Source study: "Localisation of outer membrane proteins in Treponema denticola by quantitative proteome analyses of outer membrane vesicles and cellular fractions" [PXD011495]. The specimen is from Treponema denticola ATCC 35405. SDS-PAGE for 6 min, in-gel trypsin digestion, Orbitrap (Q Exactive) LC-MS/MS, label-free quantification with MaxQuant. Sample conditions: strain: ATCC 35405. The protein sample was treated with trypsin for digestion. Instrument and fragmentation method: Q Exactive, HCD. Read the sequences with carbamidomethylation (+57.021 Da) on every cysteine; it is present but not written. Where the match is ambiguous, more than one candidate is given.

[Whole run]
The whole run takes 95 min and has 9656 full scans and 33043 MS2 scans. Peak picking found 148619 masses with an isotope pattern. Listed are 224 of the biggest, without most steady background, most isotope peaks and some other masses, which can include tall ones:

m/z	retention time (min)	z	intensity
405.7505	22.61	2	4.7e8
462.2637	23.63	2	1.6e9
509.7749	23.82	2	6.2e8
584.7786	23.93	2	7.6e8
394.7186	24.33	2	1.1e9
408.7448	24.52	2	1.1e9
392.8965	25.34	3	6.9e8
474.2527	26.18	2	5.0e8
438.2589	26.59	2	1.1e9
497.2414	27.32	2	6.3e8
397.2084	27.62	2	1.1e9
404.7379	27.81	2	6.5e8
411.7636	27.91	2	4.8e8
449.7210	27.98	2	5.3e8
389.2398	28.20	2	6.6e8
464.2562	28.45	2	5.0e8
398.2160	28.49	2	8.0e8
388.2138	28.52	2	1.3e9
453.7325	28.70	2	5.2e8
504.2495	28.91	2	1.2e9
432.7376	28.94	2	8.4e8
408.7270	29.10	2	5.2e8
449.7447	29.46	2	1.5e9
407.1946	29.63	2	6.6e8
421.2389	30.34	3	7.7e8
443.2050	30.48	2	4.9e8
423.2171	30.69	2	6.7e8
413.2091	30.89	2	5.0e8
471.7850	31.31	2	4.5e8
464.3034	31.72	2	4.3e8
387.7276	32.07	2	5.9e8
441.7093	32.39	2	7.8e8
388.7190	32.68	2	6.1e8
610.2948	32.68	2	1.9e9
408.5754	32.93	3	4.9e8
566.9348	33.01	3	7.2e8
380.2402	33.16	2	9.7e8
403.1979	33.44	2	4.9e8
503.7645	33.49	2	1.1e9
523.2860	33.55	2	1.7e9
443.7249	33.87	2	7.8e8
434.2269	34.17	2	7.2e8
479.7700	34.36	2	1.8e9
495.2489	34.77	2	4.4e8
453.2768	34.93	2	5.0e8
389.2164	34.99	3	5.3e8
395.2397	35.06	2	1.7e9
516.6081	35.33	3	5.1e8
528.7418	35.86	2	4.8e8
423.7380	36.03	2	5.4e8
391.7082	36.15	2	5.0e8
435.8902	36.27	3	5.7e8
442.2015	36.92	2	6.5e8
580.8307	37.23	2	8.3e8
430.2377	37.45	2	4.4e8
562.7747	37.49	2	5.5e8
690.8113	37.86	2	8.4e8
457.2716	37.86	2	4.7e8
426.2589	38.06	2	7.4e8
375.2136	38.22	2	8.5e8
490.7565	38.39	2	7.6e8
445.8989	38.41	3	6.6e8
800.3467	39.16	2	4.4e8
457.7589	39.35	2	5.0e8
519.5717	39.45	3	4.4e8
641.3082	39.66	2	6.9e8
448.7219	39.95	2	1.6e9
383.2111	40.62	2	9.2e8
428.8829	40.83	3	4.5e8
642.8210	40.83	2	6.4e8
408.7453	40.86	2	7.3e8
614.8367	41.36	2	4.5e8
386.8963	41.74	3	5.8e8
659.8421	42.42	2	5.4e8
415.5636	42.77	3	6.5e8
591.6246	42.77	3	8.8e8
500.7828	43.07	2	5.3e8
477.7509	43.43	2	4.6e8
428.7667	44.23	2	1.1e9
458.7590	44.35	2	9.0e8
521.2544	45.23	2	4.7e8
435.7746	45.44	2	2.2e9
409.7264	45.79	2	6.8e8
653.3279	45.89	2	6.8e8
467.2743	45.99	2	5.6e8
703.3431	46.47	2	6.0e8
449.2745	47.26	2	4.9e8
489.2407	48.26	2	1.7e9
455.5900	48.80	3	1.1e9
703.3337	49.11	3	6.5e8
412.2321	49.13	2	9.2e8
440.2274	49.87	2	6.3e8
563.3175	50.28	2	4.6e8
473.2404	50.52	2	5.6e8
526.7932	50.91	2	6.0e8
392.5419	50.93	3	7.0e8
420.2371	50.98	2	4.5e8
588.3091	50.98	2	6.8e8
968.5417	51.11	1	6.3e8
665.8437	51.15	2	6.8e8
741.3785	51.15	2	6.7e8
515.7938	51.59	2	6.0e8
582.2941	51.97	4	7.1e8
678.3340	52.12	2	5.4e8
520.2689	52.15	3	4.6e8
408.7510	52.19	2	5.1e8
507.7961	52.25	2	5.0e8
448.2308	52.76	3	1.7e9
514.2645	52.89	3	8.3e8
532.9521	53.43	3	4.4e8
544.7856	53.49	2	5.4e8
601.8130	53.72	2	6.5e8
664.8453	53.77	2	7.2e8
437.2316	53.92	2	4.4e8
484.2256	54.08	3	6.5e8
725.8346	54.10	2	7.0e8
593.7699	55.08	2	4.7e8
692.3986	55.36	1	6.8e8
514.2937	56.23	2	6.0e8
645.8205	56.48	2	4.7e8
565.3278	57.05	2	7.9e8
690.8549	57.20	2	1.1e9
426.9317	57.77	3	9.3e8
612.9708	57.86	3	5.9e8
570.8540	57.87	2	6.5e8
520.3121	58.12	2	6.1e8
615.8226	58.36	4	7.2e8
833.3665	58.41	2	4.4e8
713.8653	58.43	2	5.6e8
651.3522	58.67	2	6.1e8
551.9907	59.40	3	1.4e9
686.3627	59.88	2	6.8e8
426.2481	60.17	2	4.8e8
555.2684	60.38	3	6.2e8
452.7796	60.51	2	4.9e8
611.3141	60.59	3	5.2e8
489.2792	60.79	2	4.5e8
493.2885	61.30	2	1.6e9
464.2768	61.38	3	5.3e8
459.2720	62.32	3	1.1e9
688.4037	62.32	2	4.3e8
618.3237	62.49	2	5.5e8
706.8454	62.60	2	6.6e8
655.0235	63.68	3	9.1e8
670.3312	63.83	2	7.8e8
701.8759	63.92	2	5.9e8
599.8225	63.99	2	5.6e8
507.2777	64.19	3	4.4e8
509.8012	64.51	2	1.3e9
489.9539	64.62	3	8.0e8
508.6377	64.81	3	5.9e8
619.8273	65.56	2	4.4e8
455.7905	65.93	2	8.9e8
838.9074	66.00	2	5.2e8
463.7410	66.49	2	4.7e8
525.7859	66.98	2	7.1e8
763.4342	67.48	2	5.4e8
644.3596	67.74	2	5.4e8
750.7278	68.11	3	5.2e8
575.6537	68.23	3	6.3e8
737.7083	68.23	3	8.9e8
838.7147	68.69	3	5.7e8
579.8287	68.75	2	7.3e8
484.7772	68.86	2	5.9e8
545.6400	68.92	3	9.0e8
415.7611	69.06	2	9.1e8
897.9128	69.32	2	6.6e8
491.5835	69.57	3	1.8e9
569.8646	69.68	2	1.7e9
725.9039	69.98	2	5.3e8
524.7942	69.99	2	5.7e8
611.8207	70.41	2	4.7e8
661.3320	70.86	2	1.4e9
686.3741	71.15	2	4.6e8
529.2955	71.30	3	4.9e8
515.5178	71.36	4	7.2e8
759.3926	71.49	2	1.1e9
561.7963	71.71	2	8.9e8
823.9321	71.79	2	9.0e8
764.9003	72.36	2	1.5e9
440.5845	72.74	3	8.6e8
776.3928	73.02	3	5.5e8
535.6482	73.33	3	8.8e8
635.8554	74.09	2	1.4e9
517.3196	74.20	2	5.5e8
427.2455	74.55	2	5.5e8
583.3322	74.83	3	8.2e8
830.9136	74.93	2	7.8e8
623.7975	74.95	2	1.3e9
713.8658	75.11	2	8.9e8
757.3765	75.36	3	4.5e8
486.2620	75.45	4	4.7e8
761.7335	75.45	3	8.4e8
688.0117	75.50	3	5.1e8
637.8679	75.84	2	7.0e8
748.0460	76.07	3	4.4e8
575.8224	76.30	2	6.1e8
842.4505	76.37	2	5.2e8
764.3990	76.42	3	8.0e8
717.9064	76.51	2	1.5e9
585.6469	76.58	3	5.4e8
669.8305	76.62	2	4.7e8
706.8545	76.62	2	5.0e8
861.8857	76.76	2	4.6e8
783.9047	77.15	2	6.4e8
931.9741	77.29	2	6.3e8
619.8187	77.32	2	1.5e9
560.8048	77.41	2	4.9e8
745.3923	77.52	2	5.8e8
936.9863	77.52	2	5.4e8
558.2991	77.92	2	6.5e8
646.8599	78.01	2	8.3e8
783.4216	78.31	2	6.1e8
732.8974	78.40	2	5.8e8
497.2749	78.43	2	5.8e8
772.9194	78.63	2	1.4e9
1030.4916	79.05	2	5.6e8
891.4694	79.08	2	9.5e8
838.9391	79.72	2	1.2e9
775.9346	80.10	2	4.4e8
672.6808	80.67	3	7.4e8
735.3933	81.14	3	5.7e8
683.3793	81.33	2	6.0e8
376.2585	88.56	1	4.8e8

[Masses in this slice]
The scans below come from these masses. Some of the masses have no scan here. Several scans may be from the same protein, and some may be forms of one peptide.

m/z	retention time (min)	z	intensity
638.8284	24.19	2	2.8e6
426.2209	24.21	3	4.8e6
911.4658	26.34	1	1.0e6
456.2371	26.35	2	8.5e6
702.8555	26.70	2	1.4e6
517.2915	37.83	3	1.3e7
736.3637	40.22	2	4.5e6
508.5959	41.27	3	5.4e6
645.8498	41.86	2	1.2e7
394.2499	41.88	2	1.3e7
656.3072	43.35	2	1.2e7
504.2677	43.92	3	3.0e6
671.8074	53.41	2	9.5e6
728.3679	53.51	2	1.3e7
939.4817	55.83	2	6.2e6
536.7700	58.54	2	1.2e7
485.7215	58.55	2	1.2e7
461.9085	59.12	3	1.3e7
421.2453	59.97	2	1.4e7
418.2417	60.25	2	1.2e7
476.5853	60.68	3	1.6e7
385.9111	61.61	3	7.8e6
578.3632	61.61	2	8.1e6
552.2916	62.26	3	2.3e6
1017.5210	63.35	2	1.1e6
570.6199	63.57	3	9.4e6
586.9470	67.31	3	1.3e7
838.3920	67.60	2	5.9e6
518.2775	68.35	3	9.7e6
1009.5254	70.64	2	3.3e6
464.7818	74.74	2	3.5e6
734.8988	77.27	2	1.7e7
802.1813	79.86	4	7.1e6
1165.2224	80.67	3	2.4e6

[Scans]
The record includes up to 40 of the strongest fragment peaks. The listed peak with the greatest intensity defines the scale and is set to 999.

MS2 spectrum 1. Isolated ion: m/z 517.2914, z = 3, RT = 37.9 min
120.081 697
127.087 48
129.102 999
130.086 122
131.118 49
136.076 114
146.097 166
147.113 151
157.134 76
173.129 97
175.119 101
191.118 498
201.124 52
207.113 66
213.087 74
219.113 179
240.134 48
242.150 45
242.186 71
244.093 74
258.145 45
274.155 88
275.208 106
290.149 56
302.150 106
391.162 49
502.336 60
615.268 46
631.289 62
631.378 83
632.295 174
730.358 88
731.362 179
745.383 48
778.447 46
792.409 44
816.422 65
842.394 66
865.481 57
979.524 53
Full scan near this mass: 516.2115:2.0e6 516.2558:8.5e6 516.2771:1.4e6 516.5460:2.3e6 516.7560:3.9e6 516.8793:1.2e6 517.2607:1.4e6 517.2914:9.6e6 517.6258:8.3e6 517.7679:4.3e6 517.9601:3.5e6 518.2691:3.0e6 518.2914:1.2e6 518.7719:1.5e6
Labelled peaks:
147.113 → y1 +K
275.208 → y2 +K
502.336 → y4 +NL
631.378 → y5 +E
778.447 → y6 +F
865.481 → y7 +S
979.524 → y8 +N
242.186 → b2 +IK
129.102 → y1-H2O
130.086 → y1-NH3
391.162 → internal FEN
120.081 → immonium F
Candidates:
1. IKETVNSFENLKK: near certain

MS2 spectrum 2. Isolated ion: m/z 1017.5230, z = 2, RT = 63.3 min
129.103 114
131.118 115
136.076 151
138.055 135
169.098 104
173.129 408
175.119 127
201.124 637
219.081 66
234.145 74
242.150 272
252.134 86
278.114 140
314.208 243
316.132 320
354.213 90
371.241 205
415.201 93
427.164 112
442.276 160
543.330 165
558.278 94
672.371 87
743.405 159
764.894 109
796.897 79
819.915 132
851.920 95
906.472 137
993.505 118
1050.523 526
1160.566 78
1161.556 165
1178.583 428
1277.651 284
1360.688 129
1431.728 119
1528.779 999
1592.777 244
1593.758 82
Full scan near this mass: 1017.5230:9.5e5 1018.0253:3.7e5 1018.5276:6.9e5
Labelled peaks:
175.119 → y1 +R
371.241 → y3 +PV
442.276 → y4 +A
543.330 → y5 +T
672.371 → y6 +E
743.405 → y7 +A
906.472 → y8 +Y
993.505 → y9 +S
1050.523 → y10 +G
1178.583 → y11 +Q
1277.651 → y12 +V
796.897 → y15++ +PAM[Oxidation]
201.124 → b2 +SL
314.208 → b3 +L
1592.777 → b15
354.213 → y3-NH3
1160.566 → y11-H2O
1161.556 → y11-NH3
1360.688 → y13-CH4SO
1431.728 → y14-CH4SO
1528.779 → y15-CH4SO
764.894 → y15-CH4SO++
851.920 → y16-H2O++
173.129 → a2
169.098 → internal PA
219.081 → internal AM[Oxidation]
242.150 → internal LQ
316.132 → internal PAM[Oxidation]
415.201 → internal PAM[Oxidation]V
136.076 → immonium Y
Candidates:
1. SLLQPAM[Oxidation]VQGSYAETAPVR: near certain

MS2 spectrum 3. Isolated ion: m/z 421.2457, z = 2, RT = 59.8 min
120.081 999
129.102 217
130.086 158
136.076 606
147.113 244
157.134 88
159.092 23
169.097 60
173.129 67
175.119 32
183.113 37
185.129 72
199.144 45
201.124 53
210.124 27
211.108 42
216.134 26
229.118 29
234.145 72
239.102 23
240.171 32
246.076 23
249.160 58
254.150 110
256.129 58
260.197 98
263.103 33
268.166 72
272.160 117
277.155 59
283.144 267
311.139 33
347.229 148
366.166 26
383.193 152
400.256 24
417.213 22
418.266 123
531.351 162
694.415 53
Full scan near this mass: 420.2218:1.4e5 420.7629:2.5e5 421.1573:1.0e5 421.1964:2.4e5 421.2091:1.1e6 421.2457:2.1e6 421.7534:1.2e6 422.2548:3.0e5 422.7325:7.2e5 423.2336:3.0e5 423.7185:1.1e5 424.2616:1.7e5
Labelled peaks:
147.113 → y1 +K
260.197 → y2 +L
347.229 → y3 +S
418.266 → y4 +A
531.351 → y5 +L
694.415 → y6 +Y
311.139 → b2 +FY
129.102 → y1-H2O
130.086 → y1-NH3
400.256 → y4-H2O
201.124 → y4-NH3++
283.144 → a2
157.134 → internal LA-CO
185.129 → internal LA
249.160 → internal YL-CO
254.150 → internal LAS-H2O
272.160 → internal LAS
277.155 → internal YL
120.081 → immonium F
136.076 → immonium Y
Candidates:
1. FYLASLK: near certain

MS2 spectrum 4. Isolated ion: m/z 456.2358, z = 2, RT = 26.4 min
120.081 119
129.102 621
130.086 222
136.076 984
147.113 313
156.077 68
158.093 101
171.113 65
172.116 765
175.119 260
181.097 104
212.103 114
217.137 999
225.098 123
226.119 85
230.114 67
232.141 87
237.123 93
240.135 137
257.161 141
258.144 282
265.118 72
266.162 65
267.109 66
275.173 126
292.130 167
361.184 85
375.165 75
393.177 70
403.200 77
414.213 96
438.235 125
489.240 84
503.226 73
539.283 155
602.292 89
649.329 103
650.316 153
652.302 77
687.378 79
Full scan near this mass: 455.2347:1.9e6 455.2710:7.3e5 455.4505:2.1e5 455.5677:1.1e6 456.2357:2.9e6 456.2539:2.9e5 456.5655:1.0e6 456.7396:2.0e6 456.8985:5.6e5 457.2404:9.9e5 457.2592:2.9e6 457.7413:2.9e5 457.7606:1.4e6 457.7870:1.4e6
Labelled peaks:
147.113 → y1 +K
275.173 → y2 +Q
438.235 → y3 +Y
539.283 → y4 +T
129.102 → y1-H2O
130.086 → y1-NH3
257.161 → y2-H2O
258.144 → y2-NH3
649.329 → y5-H2O
650.316 → y5-NH3
217.137 → a2
212.103 → internal QT-H2O
230.114 → internal QT
237.123 → internal TY-CO
265.118 → internal TY
292.130 → internal YQ
375.165 → internal QTY-H2O
393.177 → internal QTY
136.076 → immonium Y
Candidates:
1. MIQTYQK: near certain

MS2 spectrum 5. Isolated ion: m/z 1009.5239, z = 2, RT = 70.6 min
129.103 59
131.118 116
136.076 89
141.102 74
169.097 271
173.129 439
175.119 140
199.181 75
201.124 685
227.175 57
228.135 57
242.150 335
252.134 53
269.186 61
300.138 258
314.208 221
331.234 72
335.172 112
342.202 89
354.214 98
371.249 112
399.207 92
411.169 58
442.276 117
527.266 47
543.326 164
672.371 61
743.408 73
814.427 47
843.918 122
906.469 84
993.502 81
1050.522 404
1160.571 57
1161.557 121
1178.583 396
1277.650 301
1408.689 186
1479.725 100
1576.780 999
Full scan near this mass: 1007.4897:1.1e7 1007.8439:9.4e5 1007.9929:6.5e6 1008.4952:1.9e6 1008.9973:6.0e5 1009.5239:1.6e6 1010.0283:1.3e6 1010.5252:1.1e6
Against scan 2, this peptide measures about 16.00 Da lighter. Shared peaks include that scan's y5, y6, y7, y8, y9, y10, y11 and y12. Shifted by that mass: scan 2's b15 to 1576.780.
Labelled peaks:
175.119 → y1 +R
442.276 → y4 +APV
543.326 → y5 +T
672.371 → y6 +E
743.408 → y7 +A
906.469 → y8 +Y
993.502 → y9 +S
1050.522 → y10 +G
1178.583 → y11 +Q
1277.650 → y12 +V
1408.689 → y13 +M
1479.725 → y14 +A
201.124 → b2 +SL
314.208 → b3 +L
1576.780 → b15
354.214 → y3-NH3
1160.571 → y11-H2O
1161.557 → y11-NH3
843.918 → y16-H2O++
173.129 → a2
141.102 → internal PA-CO
169.097 → internal PA
199.181 → internal LL-CO
227.175 → internal LL
228.135 → internal VQ
242.150 → internal LQ
300.138 → internal PAM
399.207 → internal PAMV
527.266 → internal PAMVQ
136.076 → immonium Y
Candidates:
1. SLLQPAMVQGSYAETAPVR: near certain

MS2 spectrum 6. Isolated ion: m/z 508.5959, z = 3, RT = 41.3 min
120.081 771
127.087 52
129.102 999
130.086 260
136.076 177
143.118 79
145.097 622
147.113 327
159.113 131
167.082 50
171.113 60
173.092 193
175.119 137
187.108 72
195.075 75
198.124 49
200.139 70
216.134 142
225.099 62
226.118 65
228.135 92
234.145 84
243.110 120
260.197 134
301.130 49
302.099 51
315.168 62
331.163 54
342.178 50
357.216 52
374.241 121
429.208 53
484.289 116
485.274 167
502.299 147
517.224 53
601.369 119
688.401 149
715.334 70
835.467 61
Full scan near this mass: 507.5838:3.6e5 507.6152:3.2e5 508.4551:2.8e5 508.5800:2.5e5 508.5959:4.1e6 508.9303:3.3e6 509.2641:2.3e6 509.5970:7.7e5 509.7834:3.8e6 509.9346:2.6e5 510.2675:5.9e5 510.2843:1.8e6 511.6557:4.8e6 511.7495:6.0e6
Labelled peaks:
147.113 → y1 +K
260.197 → y2 +L
374.241 → y3 +N
502.299 → y4 +Q
601.369 → y5 +V
688.401 → y6 +S
835.467 → y7 +F
173.092 → b2 +TA
129.102 → y1-H2O
130.086 → y1-NH3
357.216 → y3-NH3
484.289 → y4-H2O
485.274 → y4-NH3
145.097 → a2
159.113 → internal SV-CO
187.108 → internal SV
198.124 → internal SK-H2O
200.139 → internal VQ-CO
216.134 → internal SK
228.135 → internal VQ
243.110 → internal QN
302.099 → internal DGE
315.168 → internal SVQ
331.163 → internal SKD
342.178 → internal VQN
429.208 → internal SVQN
120.081 → immonium F
Candidates:
1. TASKDGEFSVQNLK: near certain

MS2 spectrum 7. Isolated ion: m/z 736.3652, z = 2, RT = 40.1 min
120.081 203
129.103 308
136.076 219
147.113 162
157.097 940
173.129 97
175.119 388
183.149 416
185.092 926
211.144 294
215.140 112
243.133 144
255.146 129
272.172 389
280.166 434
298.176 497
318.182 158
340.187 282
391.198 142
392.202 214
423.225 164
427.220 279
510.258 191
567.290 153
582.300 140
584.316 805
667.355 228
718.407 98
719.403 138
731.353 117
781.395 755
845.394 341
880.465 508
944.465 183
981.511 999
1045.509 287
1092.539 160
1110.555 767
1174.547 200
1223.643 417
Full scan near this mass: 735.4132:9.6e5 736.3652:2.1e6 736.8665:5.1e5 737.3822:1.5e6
Labelled peaks:
175.119 → y1 +R
272.172 → y2 +P
584.316 → y5 +PNT
731.353 → y6 +M[Oxidation]
845.394 → y7 +N
944.465 → y8 +V
1045.509 → y9 +T
1174.547 → y10 +E
185.092 → b2 +SP
298.176 → b3 +L
427.220 → b4 +E
255.146 → y2-NH3
567.290 → y5-NH3
667.355 → y6-CH4SO
781.395 → y7-CH4SO
880.465 → y8-CH4SO
981.511 → y9-CH4SO
1110.555 → y10-CH4SO
1223.643 → y11-CH4SO
280.166 → b3-H2O
510.258 → b5-H2O
157.097 → a2
183.149 → internal PL-CO
211.144 → internal PL
215.140 → internal LE-CO
243.133 → internal LE
340.187 → internal PLE
Candidates:
1. SPLETVNM[Oxidation]PNTPR: near certain

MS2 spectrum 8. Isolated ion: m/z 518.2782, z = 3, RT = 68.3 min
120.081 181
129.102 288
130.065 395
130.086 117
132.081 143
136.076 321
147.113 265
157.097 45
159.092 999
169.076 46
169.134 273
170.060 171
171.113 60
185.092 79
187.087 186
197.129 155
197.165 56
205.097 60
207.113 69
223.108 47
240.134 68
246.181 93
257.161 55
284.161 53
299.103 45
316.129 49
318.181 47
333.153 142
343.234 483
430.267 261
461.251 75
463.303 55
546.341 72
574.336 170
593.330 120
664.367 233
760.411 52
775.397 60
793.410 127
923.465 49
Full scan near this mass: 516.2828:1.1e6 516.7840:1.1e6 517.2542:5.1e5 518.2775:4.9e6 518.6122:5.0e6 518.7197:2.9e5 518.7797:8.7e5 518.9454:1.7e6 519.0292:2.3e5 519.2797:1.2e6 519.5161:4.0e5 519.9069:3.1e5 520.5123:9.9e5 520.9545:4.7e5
Labelled peaks:
147.113 → y1 +K
246.181 → y2 +V
343.234 → y3 +P
430.267 → y4 +S
593.330 → y5 +Y
664.367 → y6 +A
793.410 → y7 +E
257.161 → b2 +KQ
461.251 → b4 +GF
574.336 → b5 +L
760.411 → b6 +W
129.102 → y1-H2O
130.086 → y1-NH3
775.397 → y7-H2O
240.134 → b2-NH3
120.081 → b2-H2O++
546.341 → a5
157.097 → internal SP-CO
169.134 → internal PV-CO
185.092 → internal SP
197.129 → internal PV
205.097 → internal GF
284.161 → internal SPV
316.129 → internal WE
318.181 → internal GFL
333.153 → internal QGF
136.076 → immonium Y
159.092 → immonium W
Candidates:
1. KQGFLWEAYSPVK: near certain

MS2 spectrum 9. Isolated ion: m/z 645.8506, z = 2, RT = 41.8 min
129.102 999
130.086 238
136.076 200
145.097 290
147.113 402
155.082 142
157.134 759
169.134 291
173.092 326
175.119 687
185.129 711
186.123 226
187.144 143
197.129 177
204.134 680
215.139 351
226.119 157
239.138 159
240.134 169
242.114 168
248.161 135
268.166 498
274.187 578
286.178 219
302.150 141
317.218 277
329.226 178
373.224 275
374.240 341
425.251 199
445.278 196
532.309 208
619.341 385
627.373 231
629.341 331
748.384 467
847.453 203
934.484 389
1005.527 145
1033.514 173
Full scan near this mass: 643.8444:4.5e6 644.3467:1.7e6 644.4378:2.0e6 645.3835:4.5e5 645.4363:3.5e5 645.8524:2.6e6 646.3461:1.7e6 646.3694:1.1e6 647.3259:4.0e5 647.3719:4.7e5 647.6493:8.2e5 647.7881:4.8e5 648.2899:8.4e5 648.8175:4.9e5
Labelled peaks:
147.113 → y1 +K
204.134 → y2 +G
317.218 → y3 +I
374.240 → y4 +G
445.278 → y5 +A
532.309 → y6 +S
619.341 → y7 +S
748.384 → y8 +E
847.453 → y9 +V
934.484 → y10 +S
1005.527 → y11 +A
185.129 → b2 +LA
286.178 → b3 +T
129.102 → y1-H2O
130.086 → y1-NH3
186.123 → y2-H2O
268.166 → b3-H2O
157.134 → a2
145.097 → internal AT-CO
155.082 → internal AT-H2O
173.092 → internal AT
Candidates:
1. LATASVESSAGIGK: near certain

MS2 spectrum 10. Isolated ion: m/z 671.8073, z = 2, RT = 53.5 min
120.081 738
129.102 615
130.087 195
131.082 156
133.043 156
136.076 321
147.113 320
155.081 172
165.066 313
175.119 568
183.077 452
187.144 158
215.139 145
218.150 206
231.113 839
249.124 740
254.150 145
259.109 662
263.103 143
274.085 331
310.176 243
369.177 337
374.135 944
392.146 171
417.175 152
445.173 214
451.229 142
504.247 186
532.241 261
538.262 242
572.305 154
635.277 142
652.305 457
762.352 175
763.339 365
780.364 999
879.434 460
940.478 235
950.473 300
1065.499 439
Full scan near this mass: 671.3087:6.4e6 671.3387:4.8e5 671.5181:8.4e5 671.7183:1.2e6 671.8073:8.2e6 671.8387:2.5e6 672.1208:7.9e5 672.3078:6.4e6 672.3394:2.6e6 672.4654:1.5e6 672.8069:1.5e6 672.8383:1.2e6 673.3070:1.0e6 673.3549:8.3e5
Labelled peaks:
175.119 → y1 +R
451.229 → y3 +FE
538.262 → y4 +S
652.305 → y5 +N
780.364 → y6 +Q
879.434 → y7 +V
950.473 → y8 +A
1065.499 → y9 +D
392.146 → b3 +EFD
635.277 → y5-NH3
762.352 → y6-H2O
763.339 → y6-NH3
259.109 → b2-H2O
374.135 → b3-H2O
445.173 → b4-H2O
249.124 → a2
263.103 → internal FD
120.081 → immonium F
Candidates:
1. EFDAVQNSFER selected as M+1: near certain

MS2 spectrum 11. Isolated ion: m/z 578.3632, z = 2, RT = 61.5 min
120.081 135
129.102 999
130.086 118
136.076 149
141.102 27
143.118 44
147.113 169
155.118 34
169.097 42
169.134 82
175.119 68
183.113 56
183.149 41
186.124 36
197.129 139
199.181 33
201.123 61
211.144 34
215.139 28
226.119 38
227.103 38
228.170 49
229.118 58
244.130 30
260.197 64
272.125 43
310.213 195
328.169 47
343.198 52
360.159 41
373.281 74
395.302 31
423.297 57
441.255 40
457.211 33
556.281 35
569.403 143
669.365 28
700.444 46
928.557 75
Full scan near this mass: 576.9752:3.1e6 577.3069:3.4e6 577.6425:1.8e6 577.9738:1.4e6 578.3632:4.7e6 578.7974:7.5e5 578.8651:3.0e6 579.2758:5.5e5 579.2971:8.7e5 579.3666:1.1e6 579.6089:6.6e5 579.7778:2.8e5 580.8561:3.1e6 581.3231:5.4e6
Labelled peaks:
147.113 → y1 +K
260.197 → y2 +I
373.281 → y3 +L
569.403 → y5 +PV
700.444 → y6 +M
928.557 → y8 +DI
228.170 → b2 +VK
343.198 → b3 +D
129.102 → y1-H2O
130.086 → y1-NH3
211.144 → b2-NH3
310.213 → internal PVL
328.169 → internal MPV
360.159 → internal DIM
423.297 → internal PVLI
441.255 → internal IMPV
457.211 → internal DIMP
Candidates:
1. VKDIMPVLIK: near certain

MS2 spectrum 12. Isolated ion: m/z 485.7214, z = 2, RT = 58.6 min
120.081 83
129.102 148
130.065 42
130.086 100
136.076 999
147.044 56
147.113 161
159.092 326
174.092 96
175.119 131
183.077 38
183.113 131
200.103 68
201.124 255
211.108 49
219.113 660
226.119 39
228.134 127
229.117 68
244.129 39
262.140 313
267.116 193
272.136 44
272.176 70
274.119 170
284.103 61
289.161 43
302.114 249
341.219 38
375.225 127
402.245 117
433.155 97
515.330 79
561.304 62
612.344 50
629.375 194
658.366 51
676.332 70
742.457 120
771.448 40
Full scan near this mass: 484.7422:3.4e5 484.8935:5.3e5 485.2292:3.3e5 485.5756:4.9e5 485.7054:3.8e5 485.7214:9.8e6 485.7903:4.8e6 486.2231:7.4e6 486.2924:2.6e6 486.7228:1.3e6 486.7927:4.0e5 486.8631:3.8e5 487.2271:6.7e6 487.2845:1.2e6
Labelled peaks:
147.113 → y1 +K
262.140 → y2 +D
375.225 → y3 +I
561.304 → y4 +W
676.332 → y5 +D
129.102 → y1-H2O
130.086 → y1-NH3
244.129 → y2-H2O
267.116 → a2
201.124 → internal ID-CO
229.117 → internal ID
274.119 → internal DW-CO
302.114 → internal DW
433.155 → internal MDW
136.076 → immonium Y
159.092 → immonium W
Candidates:
1. YMDWIDK: near certain

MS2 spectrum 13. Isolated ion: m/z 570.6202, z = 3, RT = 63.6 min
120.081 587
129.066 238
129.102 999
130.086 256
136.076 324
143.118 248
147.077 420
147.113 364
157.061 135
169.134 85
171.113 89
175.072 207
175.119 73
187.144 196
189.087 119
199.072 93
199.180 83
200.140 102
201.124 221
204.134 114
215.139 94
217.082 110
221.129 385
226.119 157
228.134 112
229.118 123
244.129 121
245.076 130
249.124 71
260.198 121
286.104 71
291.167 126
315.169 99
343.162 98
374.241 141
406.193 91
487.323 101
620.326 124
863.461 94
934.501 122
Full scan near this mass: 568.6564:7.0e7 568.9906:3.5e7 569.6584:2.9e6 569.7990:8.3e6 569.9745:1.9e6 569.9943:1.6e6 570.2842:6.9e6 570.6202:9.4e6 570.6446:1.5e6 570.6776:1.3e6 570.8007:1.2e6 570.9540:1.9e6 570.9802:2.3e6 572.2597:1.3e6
Labelled peaks:
147.113 → y1 +K
260.198 → y2 +I
374.241 → y3 +N
487.323 → y4 +I
863.461 → y7 +FND
934.501 → y8 +A
175.072 → b2 +SS
129.102 → y1-H2O
130.086 → y1-NH3
157.061 → b2-H2O
286.104 → b3-H2O
147.077 → a2
315.169 → internal DKA
343.162 → internal NDI
120.081 → immonium F
Candidates:
1. SSEDLDKAFNDINIK selected as M+1: near certain

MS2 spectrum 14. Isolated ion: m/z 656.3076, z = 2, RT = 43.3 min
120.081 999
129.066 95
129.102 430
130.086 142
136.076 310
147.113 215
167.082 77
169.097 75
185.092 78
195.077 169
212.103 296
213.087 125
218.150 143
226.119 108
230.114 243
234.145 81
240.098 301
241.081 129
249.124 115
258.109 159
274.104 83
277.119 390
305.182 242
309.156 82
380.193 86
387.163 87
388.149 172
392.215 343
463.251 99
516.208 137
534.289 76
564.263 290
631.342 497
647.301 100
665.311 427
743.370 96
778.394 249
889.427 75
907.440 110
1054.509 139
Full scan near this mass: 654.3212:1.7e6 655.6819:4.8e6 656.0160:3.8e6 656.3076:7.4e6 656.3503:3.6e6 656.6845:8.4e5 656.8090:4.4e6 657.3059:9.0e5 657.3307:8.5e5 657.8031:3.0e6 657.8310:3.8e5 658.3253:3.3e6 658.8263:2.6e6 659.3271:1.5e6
Labelled peaks:
147.113 → y1 +K
218.150 → y2 +A
305.182 → y3 +S
392.215 → y4 +S
564.263 → y6 +GD
665.311 → y7 +T
778.394 → y8 +L
907.440 → y9 +E
1054.509 → y10 +F
258.109 → b2 +QE
647.301 → b5 +FEL
129.102 → y1-H2O
130.086 → y1-NH3
889.427 → y9-H2O
240.098 → b2-H2O
241.081 → b2-NH3
387.163 → b3-H2O
388.149 → b3-NH3
516.208 → b4-H2O
230.114 → a2
249.124 → internal EF-CO
274.104 → internal TGD
277.119 → internal EF
120.081 → immonium F
Candidates:
1. QEFELTGDSSAK: near certain

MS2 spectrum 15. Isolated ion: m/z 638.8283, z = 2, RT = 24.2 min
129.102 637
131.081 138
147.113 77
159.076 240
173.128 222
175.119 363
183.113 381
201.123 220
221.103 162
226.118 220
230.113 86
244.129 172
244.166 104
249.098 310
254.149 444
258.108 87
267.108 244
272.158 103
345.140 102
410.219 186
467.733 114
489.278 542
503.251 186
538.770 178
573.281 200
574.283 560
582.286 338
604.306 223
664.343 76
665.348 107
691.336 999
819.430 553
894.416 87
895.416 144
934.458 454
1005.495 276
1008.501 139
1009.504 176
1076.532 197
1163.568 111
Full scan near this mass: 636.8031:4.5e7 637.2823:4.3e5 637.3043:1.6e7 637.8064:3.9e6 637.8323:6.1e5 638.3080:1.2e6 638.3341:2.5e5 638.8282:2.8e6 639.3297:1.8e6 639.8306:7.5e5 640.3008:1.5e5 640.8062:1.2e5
Labelled peaks:
175.119 → y1 +R
489.278 → y4 +SNL
604.306 → y5 +D
691.336 → y6 +S
819.430 → y7 +K
410.219 → y7++
934.458 → y8 +D
467.733 → y8++
1005.495 → y9 +A
503.251 → y9++
1076.532 → y10 +A
538.770 → y10++
1163.568 → y11 +S
582.286 → y11++
201.123 → b2 +LS
272.158 → b3 +A
573.281 → y11-H2O++
183.113 → b2-H2O
254.149 → b3-H2O
173.128 → a2
244.166 → a3
131.081 → internal SA-CO
159.076 → internal SA
230.113 → internal SAA
244.129 → internal DK
258.108 → internal AAD
345.140 → internal SAAD
Candidates:
1. LSAADKSDSNLR: near certain

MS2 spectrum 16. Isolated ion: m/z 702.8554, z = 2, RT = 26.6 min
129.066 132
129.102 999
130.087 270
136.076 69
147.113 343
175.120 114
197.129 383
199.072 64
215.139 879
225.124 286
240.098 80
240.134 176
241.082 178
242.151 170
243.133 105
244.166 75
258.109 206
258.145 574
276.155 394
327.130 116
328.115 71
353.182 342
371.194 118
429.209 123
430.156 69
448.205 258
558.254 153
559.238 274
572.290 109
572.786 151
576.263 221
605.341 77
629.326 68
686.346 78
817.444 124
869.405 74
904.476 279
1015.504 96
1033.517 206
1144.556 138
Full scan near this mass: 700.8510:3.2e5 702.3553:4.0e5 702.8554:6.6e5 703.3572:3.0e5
Labelled peaks:
147.113 → y1 +K
276.155 → y2 +E
448.205 → y4 +GD
576.263 → y5 +Q
817.444 → y7 +LK
904.476 → y8 +S
1033.517 → y9 +E
243.133 → b2 +EL
371.194 → b3 +Q
129.102 → y1-H2O
130.087 → y1-NH3
258.145 → y2-H2O
558.254 → y5-H2O
559.238 → y5-NH3
686.346 → y6-H2O
1015.504 → y9-H2O
1144.556 → y10-NH3
572.290 → y10-H2O++
629.326 → y11-NH3++
225.124 → b2-H2O
353.182 → b3-H2O
215.139 → a2
240.098 → internal QE-H2O
242.151 → internal LQ
258.109 → internal QE
429.209 → internal KQGD
430.156 → internal QGDE
572.786 → y10-H2O++ isotope
Candidates:
1. ELQESLKQGDEK selected as M+1: near certain

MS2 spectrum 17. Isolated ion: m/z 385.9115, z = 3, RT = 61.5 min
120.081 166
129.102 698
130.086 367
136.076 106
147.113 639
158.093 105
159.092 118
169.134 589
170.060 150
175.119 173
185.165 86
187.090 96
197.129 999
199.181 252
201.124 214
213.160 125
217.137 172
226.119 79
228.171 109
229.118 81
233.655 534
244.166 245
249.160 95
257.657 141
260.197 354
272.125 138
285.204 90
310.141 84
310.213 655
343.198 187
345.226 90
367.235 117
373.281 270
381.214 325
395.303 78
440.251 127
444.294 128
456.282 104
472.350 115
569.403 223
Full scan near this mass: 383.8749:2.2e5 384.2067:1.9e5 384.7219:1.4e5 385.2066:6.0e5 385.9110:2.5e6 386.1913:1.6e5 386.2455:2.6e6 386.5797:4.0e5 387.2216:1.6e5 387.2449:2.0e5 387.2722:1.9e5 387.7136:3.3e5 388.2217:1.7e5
Same neutral mass as scan 11, in a different charge state and at about the same time. Shared peaks include that scan's b2, b3, y1, y2, y3 and y5.
Labelled peaks:
147.113 → y1 +K
260.197 → y2 +I
373.281 → y3 +L
472.350 → y4 +V
569.403 → y5 +P
285.204 → y5++
228.171 → b2 +VK
343.198 → b3 +D
456.282 → b4 +I
129.102 → y1-H2O
130.086 → y1-NH3
440.251 → b8-NH3++
310.213 → internal PVL
Candidates:
1. VKDIMPVLIK: near certain

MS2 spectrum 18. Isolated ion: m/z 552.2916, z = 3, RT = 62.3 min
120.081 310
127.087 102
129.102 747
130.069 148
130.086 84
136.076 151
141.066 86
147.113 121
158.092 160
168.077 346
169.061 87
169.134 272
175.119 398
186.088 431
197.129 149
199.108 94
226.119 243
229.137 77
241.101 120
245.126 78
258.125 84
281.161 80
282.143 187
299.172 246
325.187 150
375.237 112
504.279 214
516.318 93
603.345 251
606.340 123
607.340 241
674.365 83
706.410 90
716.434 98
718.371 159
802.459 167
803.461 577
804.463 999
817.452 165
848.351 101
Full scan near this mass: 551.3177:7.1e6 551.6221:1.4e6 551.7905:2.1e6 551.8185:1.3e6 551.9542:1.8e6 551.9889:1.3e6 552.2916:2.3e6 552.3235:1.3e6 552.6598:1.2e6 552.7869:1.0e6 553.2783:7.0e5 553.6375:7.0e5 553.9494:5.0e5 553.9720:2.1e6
Labelled peaks: no assignments
Candidates: unidentified

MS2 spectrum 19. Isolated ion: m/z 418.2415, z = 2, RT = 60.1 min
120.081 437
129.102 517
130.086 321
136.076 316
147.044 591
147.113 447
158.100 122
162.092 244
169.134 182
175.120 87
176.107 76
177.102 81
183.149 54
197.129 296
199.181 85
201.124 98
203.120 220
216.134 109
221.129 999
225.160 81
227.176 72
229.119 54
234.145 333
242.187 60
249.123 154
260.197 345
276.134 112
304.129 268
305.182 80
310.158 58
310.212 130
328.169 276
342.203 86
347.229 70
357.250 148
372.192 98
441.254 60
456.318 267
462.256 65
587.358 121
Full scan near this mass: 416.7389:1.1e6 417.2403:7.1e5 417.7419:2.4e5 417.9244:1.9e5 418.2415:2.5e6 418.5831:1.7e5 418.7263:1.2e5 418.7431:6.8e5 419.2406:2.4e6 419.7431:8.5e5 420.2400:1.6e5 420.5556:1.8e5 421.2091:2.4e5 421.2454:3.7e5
Labelled peaks:
147.113 → y1 +K
260.197 → y2 +L
456.318 → y4 +PV
587.358 → y5 +M
249.123 → b2 +TF
129.102 → y1-H2O
130.086 → y1-NH3
242.187 → y2-H2O
221.129 → a2
310.212 → internal PVL
328.169 → internal MPV
441.254 → internal MPVL
120.081 → immonium F
Candidates:
1. TFMPVLK: likely

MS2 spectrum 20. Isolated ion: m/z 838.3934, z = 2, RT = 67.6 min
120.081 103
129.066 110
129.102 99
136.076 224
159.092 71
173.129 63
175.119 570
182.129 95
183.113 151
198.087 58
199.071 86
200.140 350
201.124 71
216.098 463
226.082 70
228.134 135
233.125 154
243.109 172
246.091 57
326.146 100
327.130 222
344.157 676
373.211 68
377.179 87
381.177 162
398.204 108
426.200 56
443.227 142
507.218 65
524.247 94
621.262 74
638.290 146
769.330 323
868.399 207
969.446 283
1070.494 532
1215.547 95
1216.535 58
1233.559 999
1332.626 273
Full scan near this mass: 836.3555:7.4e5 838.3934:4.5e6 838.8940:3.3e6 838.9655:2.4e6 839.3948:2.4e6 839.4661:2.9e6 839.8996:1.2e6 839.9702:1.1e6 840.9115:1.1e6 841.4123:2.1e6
Labelled peaks:
175.119 → y1 +R
377.179 → y3 +SD
524.247 → y4 +F
638.290 → y5 +N
769.330 → y6 +M
868.399 → y7 +V
969.446 → y8 +T
1070.494 → y9 +T
1233.559 → y10 +Y
1332.626 → y11 +V
216.098 → b2 +TN
344.157 → b3 +Q
443.227 → b4 +V
507.218 → y4-NH3
621.262 → y5-NH3
1215.547 → y10-H2O
1216.535 → y10-NH3
198.087 → b2-H2O
199.071 → b2-NH3
326.146 → b3-H2O
327.130 → b3-NH3
426.200 → b4-NH3
173.129 → internal TV-CO
183.113 → internal TV-H2O
200.140 → internal QV-CO
201.124 → internal TV
228.134 → internal QV
243.109 → internal NQ
246.091 → internal MN
120.081 → immonium F
136.076 → immonium Y
Candidates:
1. TNQVYTTVMNFSDR: near certain

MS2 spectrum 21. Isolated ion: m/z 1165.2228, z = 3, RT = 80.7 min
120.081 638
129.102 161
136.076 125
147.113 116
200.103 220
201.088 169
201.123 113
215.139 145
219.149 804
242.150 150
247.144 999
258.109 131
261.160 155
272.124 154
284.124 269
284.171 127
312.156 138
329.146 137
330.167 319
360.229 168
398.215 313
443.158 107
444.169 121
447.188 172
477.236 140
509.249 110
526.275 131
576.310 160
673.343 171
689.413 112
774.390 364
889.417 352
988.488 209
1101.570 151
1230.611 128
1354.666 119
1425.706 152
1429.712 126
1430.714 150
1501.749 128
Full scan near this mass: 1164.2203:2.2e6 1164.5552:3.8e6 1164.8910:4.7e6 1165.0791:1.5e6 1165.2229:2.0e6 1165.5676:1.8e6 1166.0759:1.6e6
Labelled peaks:
147.113 → y1 +K
284.171 → y2 +H
398.215 → y4 +GG
526.275 → y5 +Q
673.343 → y6 +F
774.390 → y7 +T
889.417 → y8 +D
988.488 → y9 +V
1101.570 → y10 +L
1230.611 → y11 +E
1429.712 → y13 +AQ
247.144 → b2 +VF
360.229 → b3 +L
129.102 → y1-H2O
509.249 → y5-NH3
219.149 → a2
200.103 → internal AQ
201.088 → internal EA
215.139 → internal LT
242.150 → internal IQ
258.109 → internal QE
261.160 → internal FL
272.124 → internal EAA
312.156 → internal LTD-H2O
329.146 → internal EAQ
330.167 → internal LTD
477.236 → internal FLTD
120.081 → immonium F
1430.714 → y13 isotope
Candidates:
1. VFLTDIQMEAAEAQEDAQAAQELVDTFQGGHK selected as M+3: very likely

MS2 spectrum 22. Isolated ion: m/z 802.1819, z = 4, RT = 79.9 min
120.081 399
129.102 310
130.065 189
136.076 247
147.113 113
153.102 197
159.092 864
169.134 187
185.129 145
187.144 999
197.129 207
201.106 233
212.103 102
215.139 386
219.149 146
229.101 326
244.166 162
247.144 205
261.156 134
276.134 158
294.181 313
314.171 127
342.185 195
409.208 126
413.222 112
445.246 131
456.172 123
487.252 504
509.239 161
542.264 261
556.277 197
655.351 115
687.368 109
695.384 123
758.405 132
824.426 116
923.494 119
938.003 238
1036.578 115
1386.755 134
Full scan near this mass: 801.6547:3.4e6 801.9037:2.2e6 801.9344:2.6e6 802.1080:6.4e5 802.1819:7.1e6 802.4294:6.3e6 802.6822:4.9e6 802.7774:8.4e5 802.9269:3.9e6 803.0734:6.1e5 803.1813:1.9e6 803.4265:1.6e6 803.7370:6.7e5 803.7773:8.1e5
Labelled peaks:
147.113 → y1 +K
244.166 → y2 +P
445.246 → y4 +SN
695.384 → y6 +HL
824.426 → y7 +E
923.494 → y8 +V
1036.578 → y9 +L
938.003 → y17++
215.139 → b2 +TL
129.102 → y1-H2O
197.129 → b2-H2O
187.144 → a2
185.129 → internal LA
201.106 → internal PM-CO
212.103 → internal PN
229.101 → internal PM
276.134 → internal AGF
314.171 → internal LAE
342.185 → internal PML
413.222 → internal PMLA
456.172 → internal PNED
542.264 → internal PMLAE
655.351 → internal PMLAEI
120.081 → immonium F
159.092 → immonium W
Candidates:
1. TLAGFWPMLAEIPNEDKAALLVEHLSNPK selected as M+1: very likely

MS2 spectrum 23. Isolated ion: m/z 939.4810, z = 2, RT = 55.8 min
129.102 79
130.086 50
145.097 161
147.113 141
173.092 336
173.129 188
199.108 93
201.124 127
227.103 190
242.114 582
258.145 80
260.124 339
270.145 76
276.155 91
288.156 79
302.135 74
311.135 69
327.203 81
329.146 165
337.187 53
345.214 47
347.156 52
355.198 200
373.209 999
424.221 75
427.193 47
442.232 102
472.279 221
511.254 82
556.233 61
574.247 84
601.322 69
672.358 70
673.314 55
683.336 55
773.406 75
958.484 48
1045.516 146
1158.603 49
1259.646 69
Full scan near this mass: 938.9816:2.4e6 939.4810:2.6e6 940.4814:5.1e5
Labelled peaks:
147.113 → y1 +K
276.155 → y2 +E
472.279 → y4 +VP
601.322 → y5 +E
672.358 → y6 +A
773.406 → y7 +T
958.484 → y9 +NA
1045.516 → y10 +S
1158.603 → y11 +I
1259.646 → y12 +T
173.092 → b2 +TA
260.124 → b3 +S
373.209 → b4 +I
129.102 → y1-H2O
130.086 → y1-NH3
258.145 → y2-H2O
242.114 → b3-H2O
355.198 → b4-H2O
442.232 → b5-H2O
145.097 → a2
345.214 → a4
173.129 → internal SI-CO
199.108 → internal PE-CO
201.124 → internal SI
227.103 → internal PE
270.145 → internal SIS-H2O
288.156 → internal SIS
302.135 → internal TAE
347.156 → internal SSAT
Candidates:
1. TASISSATISNATAEVPEK selected as M+1: near certain

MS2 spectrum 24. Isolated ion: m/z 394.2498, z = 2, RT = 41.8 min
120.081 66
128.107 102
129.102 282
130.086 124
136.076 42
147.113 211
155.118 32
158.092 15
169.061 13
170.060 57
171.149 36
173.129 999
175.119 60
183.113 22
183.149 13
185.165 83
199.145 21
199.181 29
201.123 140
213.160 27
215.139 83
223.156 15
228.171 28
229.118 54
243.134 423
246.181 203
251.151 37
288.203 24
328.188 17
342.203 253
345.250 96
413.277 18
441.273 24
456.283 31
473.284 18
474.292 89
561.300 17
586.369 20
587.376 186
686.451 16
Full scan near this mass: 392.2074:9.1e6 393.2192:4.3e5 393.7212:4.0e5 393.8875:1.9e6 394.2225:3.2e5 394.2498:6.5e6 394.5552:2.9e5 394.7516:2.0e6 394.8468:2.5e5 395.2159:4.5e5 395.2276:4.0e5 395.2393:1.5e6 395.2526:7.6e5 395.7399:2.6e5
Labelled peaks:
147.113 → y1 +K
246.181 → y2 +V
345.250 → y3 +V
474.292 → y4 +E
587.376 → y5 +I
686.451 → y6 +V
201.123 → b2 +TV
129.102 → y1-H2O
130.086 → y1-NH3
228.171 → y2-H2O
456.283 → y4-H2O
183.113 → b2-H2O
173.129 → a2
171.149 → internal VV-CO
185.165 → internal VI-CO
199.145 → internal VV
213.160 → internal VI
215.139 → internal IE-CO
229.118 → internal EV
243.134 → internal IE
328.188 → internal EVV
342.203 → internal VIE
441.273 → internal VIEV
Candidates:
1. TVIEVVK: near certain

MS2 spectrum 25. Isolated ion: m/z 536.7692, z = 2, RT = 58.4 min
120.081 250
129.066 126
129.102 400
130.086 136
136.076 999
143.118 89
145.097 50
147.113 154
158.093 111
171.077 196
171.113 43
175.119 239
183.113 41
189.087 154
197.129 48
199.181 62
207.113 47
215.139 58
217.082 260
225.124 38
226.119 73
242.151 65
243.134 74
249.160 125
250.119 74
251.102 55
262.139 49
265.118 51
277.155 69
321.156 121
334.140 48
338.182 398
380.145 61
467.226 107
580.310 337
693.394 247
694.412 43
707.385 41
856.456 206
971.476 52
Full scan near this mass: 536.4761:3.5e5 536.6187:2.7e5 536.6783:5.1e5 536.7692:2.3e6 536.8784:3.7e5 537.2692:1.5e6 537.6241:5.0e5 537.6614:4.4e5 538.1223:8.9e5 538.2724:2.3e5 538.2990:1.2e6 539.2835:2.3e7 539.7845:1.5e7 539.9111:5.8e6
Labelled peaks:
175.119 → y1 +R
338.182 → y2 +Y
467.226 → y3 +E
580.310 → y4 +L
693.394 → y5 +L
856.456 → y6 +Y
971.476 → y7 +D
217.082 → b2 +TD
380.145 → b3 +Y
158.093 → y1-NH3
321.156 → y2-NH3
189.087 → a2
215.139 → internal LE-CO
225.124 → internal LE-H2O
243.134 → internal LE
249.160 → internal YL-CO
277.155 → internal YL
136.076 → immonium Y
Candidates:
1. TDYLLEYR: near certain

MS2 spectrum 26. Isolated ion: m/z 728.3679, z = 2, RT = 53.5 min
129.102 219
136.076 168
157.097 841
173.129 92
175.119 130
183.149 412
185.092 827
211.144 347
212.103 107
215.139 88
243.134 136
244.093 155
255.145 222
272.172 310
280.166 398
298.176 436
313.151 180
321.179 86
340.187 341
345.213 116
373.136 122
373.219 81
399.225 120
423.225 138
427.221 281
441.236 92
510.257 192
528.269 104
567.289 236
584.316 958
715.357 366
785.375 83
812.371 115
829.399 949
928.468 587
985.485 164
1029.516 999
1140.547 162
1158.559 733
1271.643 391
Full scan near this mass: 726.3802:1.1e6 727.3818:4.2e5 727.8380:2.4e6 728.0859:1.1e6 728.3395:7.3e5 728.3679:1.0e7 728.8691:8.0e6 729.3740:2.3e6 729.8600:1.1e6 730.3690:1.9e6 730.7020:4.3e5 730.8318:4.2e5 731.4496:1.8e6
Against scan 7, this peptide measures about 15.99 Da lighter. Shared peaks include scan 7's b2, b3, b4, y1, y2 and y5. Shifted by that mass: scan 7's y6 to 715.357, y7 to 829.399, y8 to 928.468, y9 to 1029.516, y10 to 1158.559.
Labelled peaks:
175.119 → y1 +R
272.172 → y2 +P
373.219 → y3 +T
584.316 → y5 +PN
715.357 → y6 +M
829.399 → y7 +N
928.468 → y8 +V
1029.516 → y9 +T
1158.559 → y10 +E
1271.643 → y11 +L
185.092 → b2 +SP
298.176 → b3 +L
427.221 → b4 +E
528.269 → b5 +T
255.145 → y2-NH3
567.289 → y5-NH3
812.371 → y7-NH3
1140.547 → y10-H2O
280.166 → b3-H2O
510.257 → b5-H2O
157.097 → a2
399.225 → a4
183.149 → internal PL-CO
211.144 → internal PL
212.103 → internal PN
215.139 → internal LE-CO
243.134 → internal LE
313.151 → internal PNT
340.187 → internal PLE
441.236 → internal PLET
Candidates:
1. SPLETVNMPNTPR: near certain

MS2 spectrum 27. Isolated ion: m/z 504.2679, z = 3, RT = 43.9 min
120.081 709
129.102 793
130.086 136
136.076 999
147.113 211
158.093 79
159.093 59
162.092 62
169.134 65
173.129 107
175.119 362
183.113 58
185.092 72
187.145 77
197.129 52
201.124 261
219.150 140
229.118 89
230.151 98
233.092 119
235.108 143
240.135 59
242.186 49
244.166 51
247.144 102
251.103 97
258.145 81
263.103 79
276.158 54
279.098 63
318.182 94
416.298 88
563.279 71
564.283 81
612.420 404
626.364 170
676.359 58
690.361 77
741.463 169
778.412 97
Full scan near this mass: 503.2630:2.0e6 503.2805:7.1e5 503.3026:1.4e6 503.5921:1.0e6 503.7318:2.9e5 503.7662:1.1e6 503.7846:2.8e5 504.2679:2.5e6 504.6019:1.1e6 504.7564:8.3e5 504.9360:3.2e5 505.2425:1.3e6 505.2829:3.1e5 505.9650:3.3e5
Labelled peaks:
175.119 → y1 +R
416.298 → y3 +LK
612.420 → y5 +PV
741.463 → y6 +E
279.098 → b2 +YD
158.093 → y1-NH3
251.103 → a2
169.134 → internal PV-CO
197.129 → internal PV
230.151 → internal TK
235.108 → internal DF-CO
240.135 → internal KE-H2O
242.186 → internal LK
258.145 → internal KE
263.103 → internal DF
120.081 → immonium F
136.076 → immonium Y
Candidates:
1. YDFDTKEPVLKR: very likely

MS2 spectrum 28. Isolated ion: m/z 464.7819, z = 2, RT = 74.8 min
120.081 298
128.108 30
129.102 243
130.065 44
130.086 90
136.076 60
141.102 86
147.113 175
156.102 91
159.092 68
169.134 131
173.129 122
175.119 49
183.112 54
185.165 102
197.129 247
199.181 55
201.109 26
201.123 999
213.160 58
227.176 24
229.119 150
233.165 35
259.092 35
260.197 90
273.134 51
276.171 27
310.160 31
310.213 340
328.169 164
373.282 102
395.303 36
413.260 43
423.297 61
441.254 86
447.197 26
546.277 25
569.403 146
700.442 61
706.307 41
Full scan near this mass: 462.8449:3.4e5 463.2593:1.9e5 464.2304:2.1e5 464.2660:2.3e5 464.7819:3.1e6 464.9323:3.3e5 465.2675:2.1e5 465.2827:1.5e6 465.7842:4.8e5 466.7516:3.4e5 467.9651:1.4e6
Against scan 11, the neutral mass is about 227.16 Da lighter. Recurring here: scan 11's y1, y2, y3, y5 and y6.
Labelled peaks:
147.113 → y1 +K
260.197 → y2 +I
373.282 → y3 +L
569.403 → y5 +PV
700.442 → y6 +M
229.119 → b2 +DI
129.102 → y1-H2O
130.086 → y1-NH3
201.123 → a2
310.213 → internal PVL
328.169 → internal MPV
423.297 → internal PVLI
441.254 → internal IMPV
Candidates:
1. DIMPVLIK: near certain

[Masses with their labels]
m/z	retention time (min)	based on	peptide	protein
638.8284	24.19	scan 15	LSAADKSDSNLR	Methyl-accepting chemotaxis domain protein (Q73RC1)
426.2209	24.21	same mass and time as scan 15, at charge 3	LSAADKSDSNLR	Methyl-accepting chemotaxis domain protein (Q73RC1)
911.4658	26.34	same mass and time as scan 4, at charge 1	MIQTYQK	Methyl-accepting chemotaxis domain protein (Q73RC1)
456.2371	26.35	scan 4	MIQTYQK	Methyl-accepting chemotaxis domain protein (Q73RC1)
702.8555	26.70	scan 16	ELQESLKQGDEK selected as M+1	Methyl-accepting chemotaxis domain protein (Q73RC1)
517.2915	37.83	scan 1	IKETVNSFENLKK	Methyl-accepting chemotaxis domain protein (Q73RC1)
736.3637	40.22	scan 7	SPLETVNM[Oxidation]PNTPR	Mannosylglycerate hydrolase MGH1-like glycoside hydrolase domain-containing protein (Q73P04)
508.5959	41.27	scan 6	TASKDGEFSVQNLK	Methyl-accepting chemotaxis domain protein (Q73RC1)
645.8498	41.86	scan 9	LATASVESSAGIGK	Methyl-accepting chemotaxis domain protein (Q73RC1)
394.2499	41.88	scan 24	TVIEVVK	Methyl-accepting chemotaxis domain protein (Q73RC1)
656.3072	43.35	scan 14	QEFELTGDSSAK	Methyl-accepting chemotaxis domain protein (Q73RC1)
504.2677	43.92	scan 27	YDFDTKEPVLKR	Mannosylglycerate hydrolase MGH1-like glycoside hydrolase domain-containing protein (Q73P04)
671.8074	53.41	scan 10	EFDAVQNSFER selected as M+1	Methyl-accepting chemotaxis domain protein (Q73RC1)
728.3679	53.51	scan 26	SPLETVNMPNTPR	Mannosylglycerate hydrolase MGH1-like glycoside hydrolase domain-containing protein (Q73P04)
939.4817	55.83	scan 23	TASISSATISNATAEVPEK selected as M+1	Methyl-accepting chemotaxis domain protein (Q73RC1)
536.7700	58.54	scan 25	TDYLLEYR	Methyl-accepting chemotaxis domain protein (Q73RC1)
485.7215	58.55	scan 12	YMDWIDK	Mannosylglycerate hydrolase MGH1-like glycoside hydrolase domain-containing protein (Q73P04)
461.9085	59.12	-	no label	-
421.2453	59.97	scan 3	FYLASLK	Methyl-accepting chemotaxis domain protein (Q73RC1)
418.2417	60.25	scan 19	TFMPVLK (uncertain)	Methyl-accepting chemotaxis domain protein (Q73RC1), if the peptide is right
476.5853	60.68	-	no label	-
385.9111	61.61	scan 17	VKDIMPVLIK	Mannosylglycerate hydrolase MGH1-like glycoside hydrolase domain-containing protein (Q73P04)
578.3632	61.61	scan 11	VKDIMPVLIK	Mannosylglycerate hydrolase MGH1-like glycoside hydrolase domain-containing protein (Q73P04)
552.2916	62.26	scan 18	no label	-
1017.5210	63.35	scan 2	SLLQPAM[Oxidation]VQGSYAETAPVR	Methyl-accepting chemotaxis domain protein (Q73RC1)
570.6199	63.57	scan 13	SSEDLDKAFNDINIK selected as M+1	Methyl-accepting chemotaxis domain protein (Q73RC1)
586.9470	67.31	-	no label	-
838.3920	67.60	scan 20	TNQVYTTVMNFSDR	Methyl-accepting chemotaxis domain protein (Q73RC1)
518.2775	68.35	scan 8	KQGFLWEAYSPVK	Mannosylglycerate hydrolase MGH1-like glycoside hydrolase domain-containing protein (Q73P04)
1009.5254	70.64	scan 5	SLLQPAMVQGSYAETAPVR	Methyl-accepting chemotaxis domain protein (Q73RC1)
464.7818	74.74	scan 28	DIMPVLIK	Mannosylglycerate hydrolase MGH1-like glycoside hydrolase domain-containing protein (Q73P04)
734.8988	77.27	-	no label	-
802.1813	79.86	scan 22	TLAGFWPMLAEIPNEDKAALLVEHLSNPK selected as M+1	Mannosylglycerate hydrolase MGH1-like glycoside hydrolase domain-containing protein (Q73P04)
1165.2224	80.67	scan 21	VFLTDIQMEAAEAQEDAQAAQELVDTFQGGHK selected as M+3	Methyl-accepting chemotaxis domain protein (Q73RC1)

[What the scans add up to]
- Scans 1, 2, 3, 4, 5, 6, 9, 10, 13, 14, 15, 16, 20, 21, 23, 24 and 25: 16 peptides of Methyl-accepting chemotaxis domain protein (TDE_0169, Q73RC1). These scans cover residues 39-53, 59-72, 75-99, 121-132, 140-150, 274-311, 362-373, 383-414, 478-498 and 506-541 of its 552 residues. Scan 19 may belong here too.
- Scans 7, 8, 11, 12, 17, 22, 26, 27 and 28: 7 peptides of Mannosylglycerate hydrolase MGH1-like glycoside hydrolase domain-containing protein (TDE_0996, Q73P04). These scans cover residues 97-108, 136-152, 163-175, 248-276 and 349-361 of its 477 residues.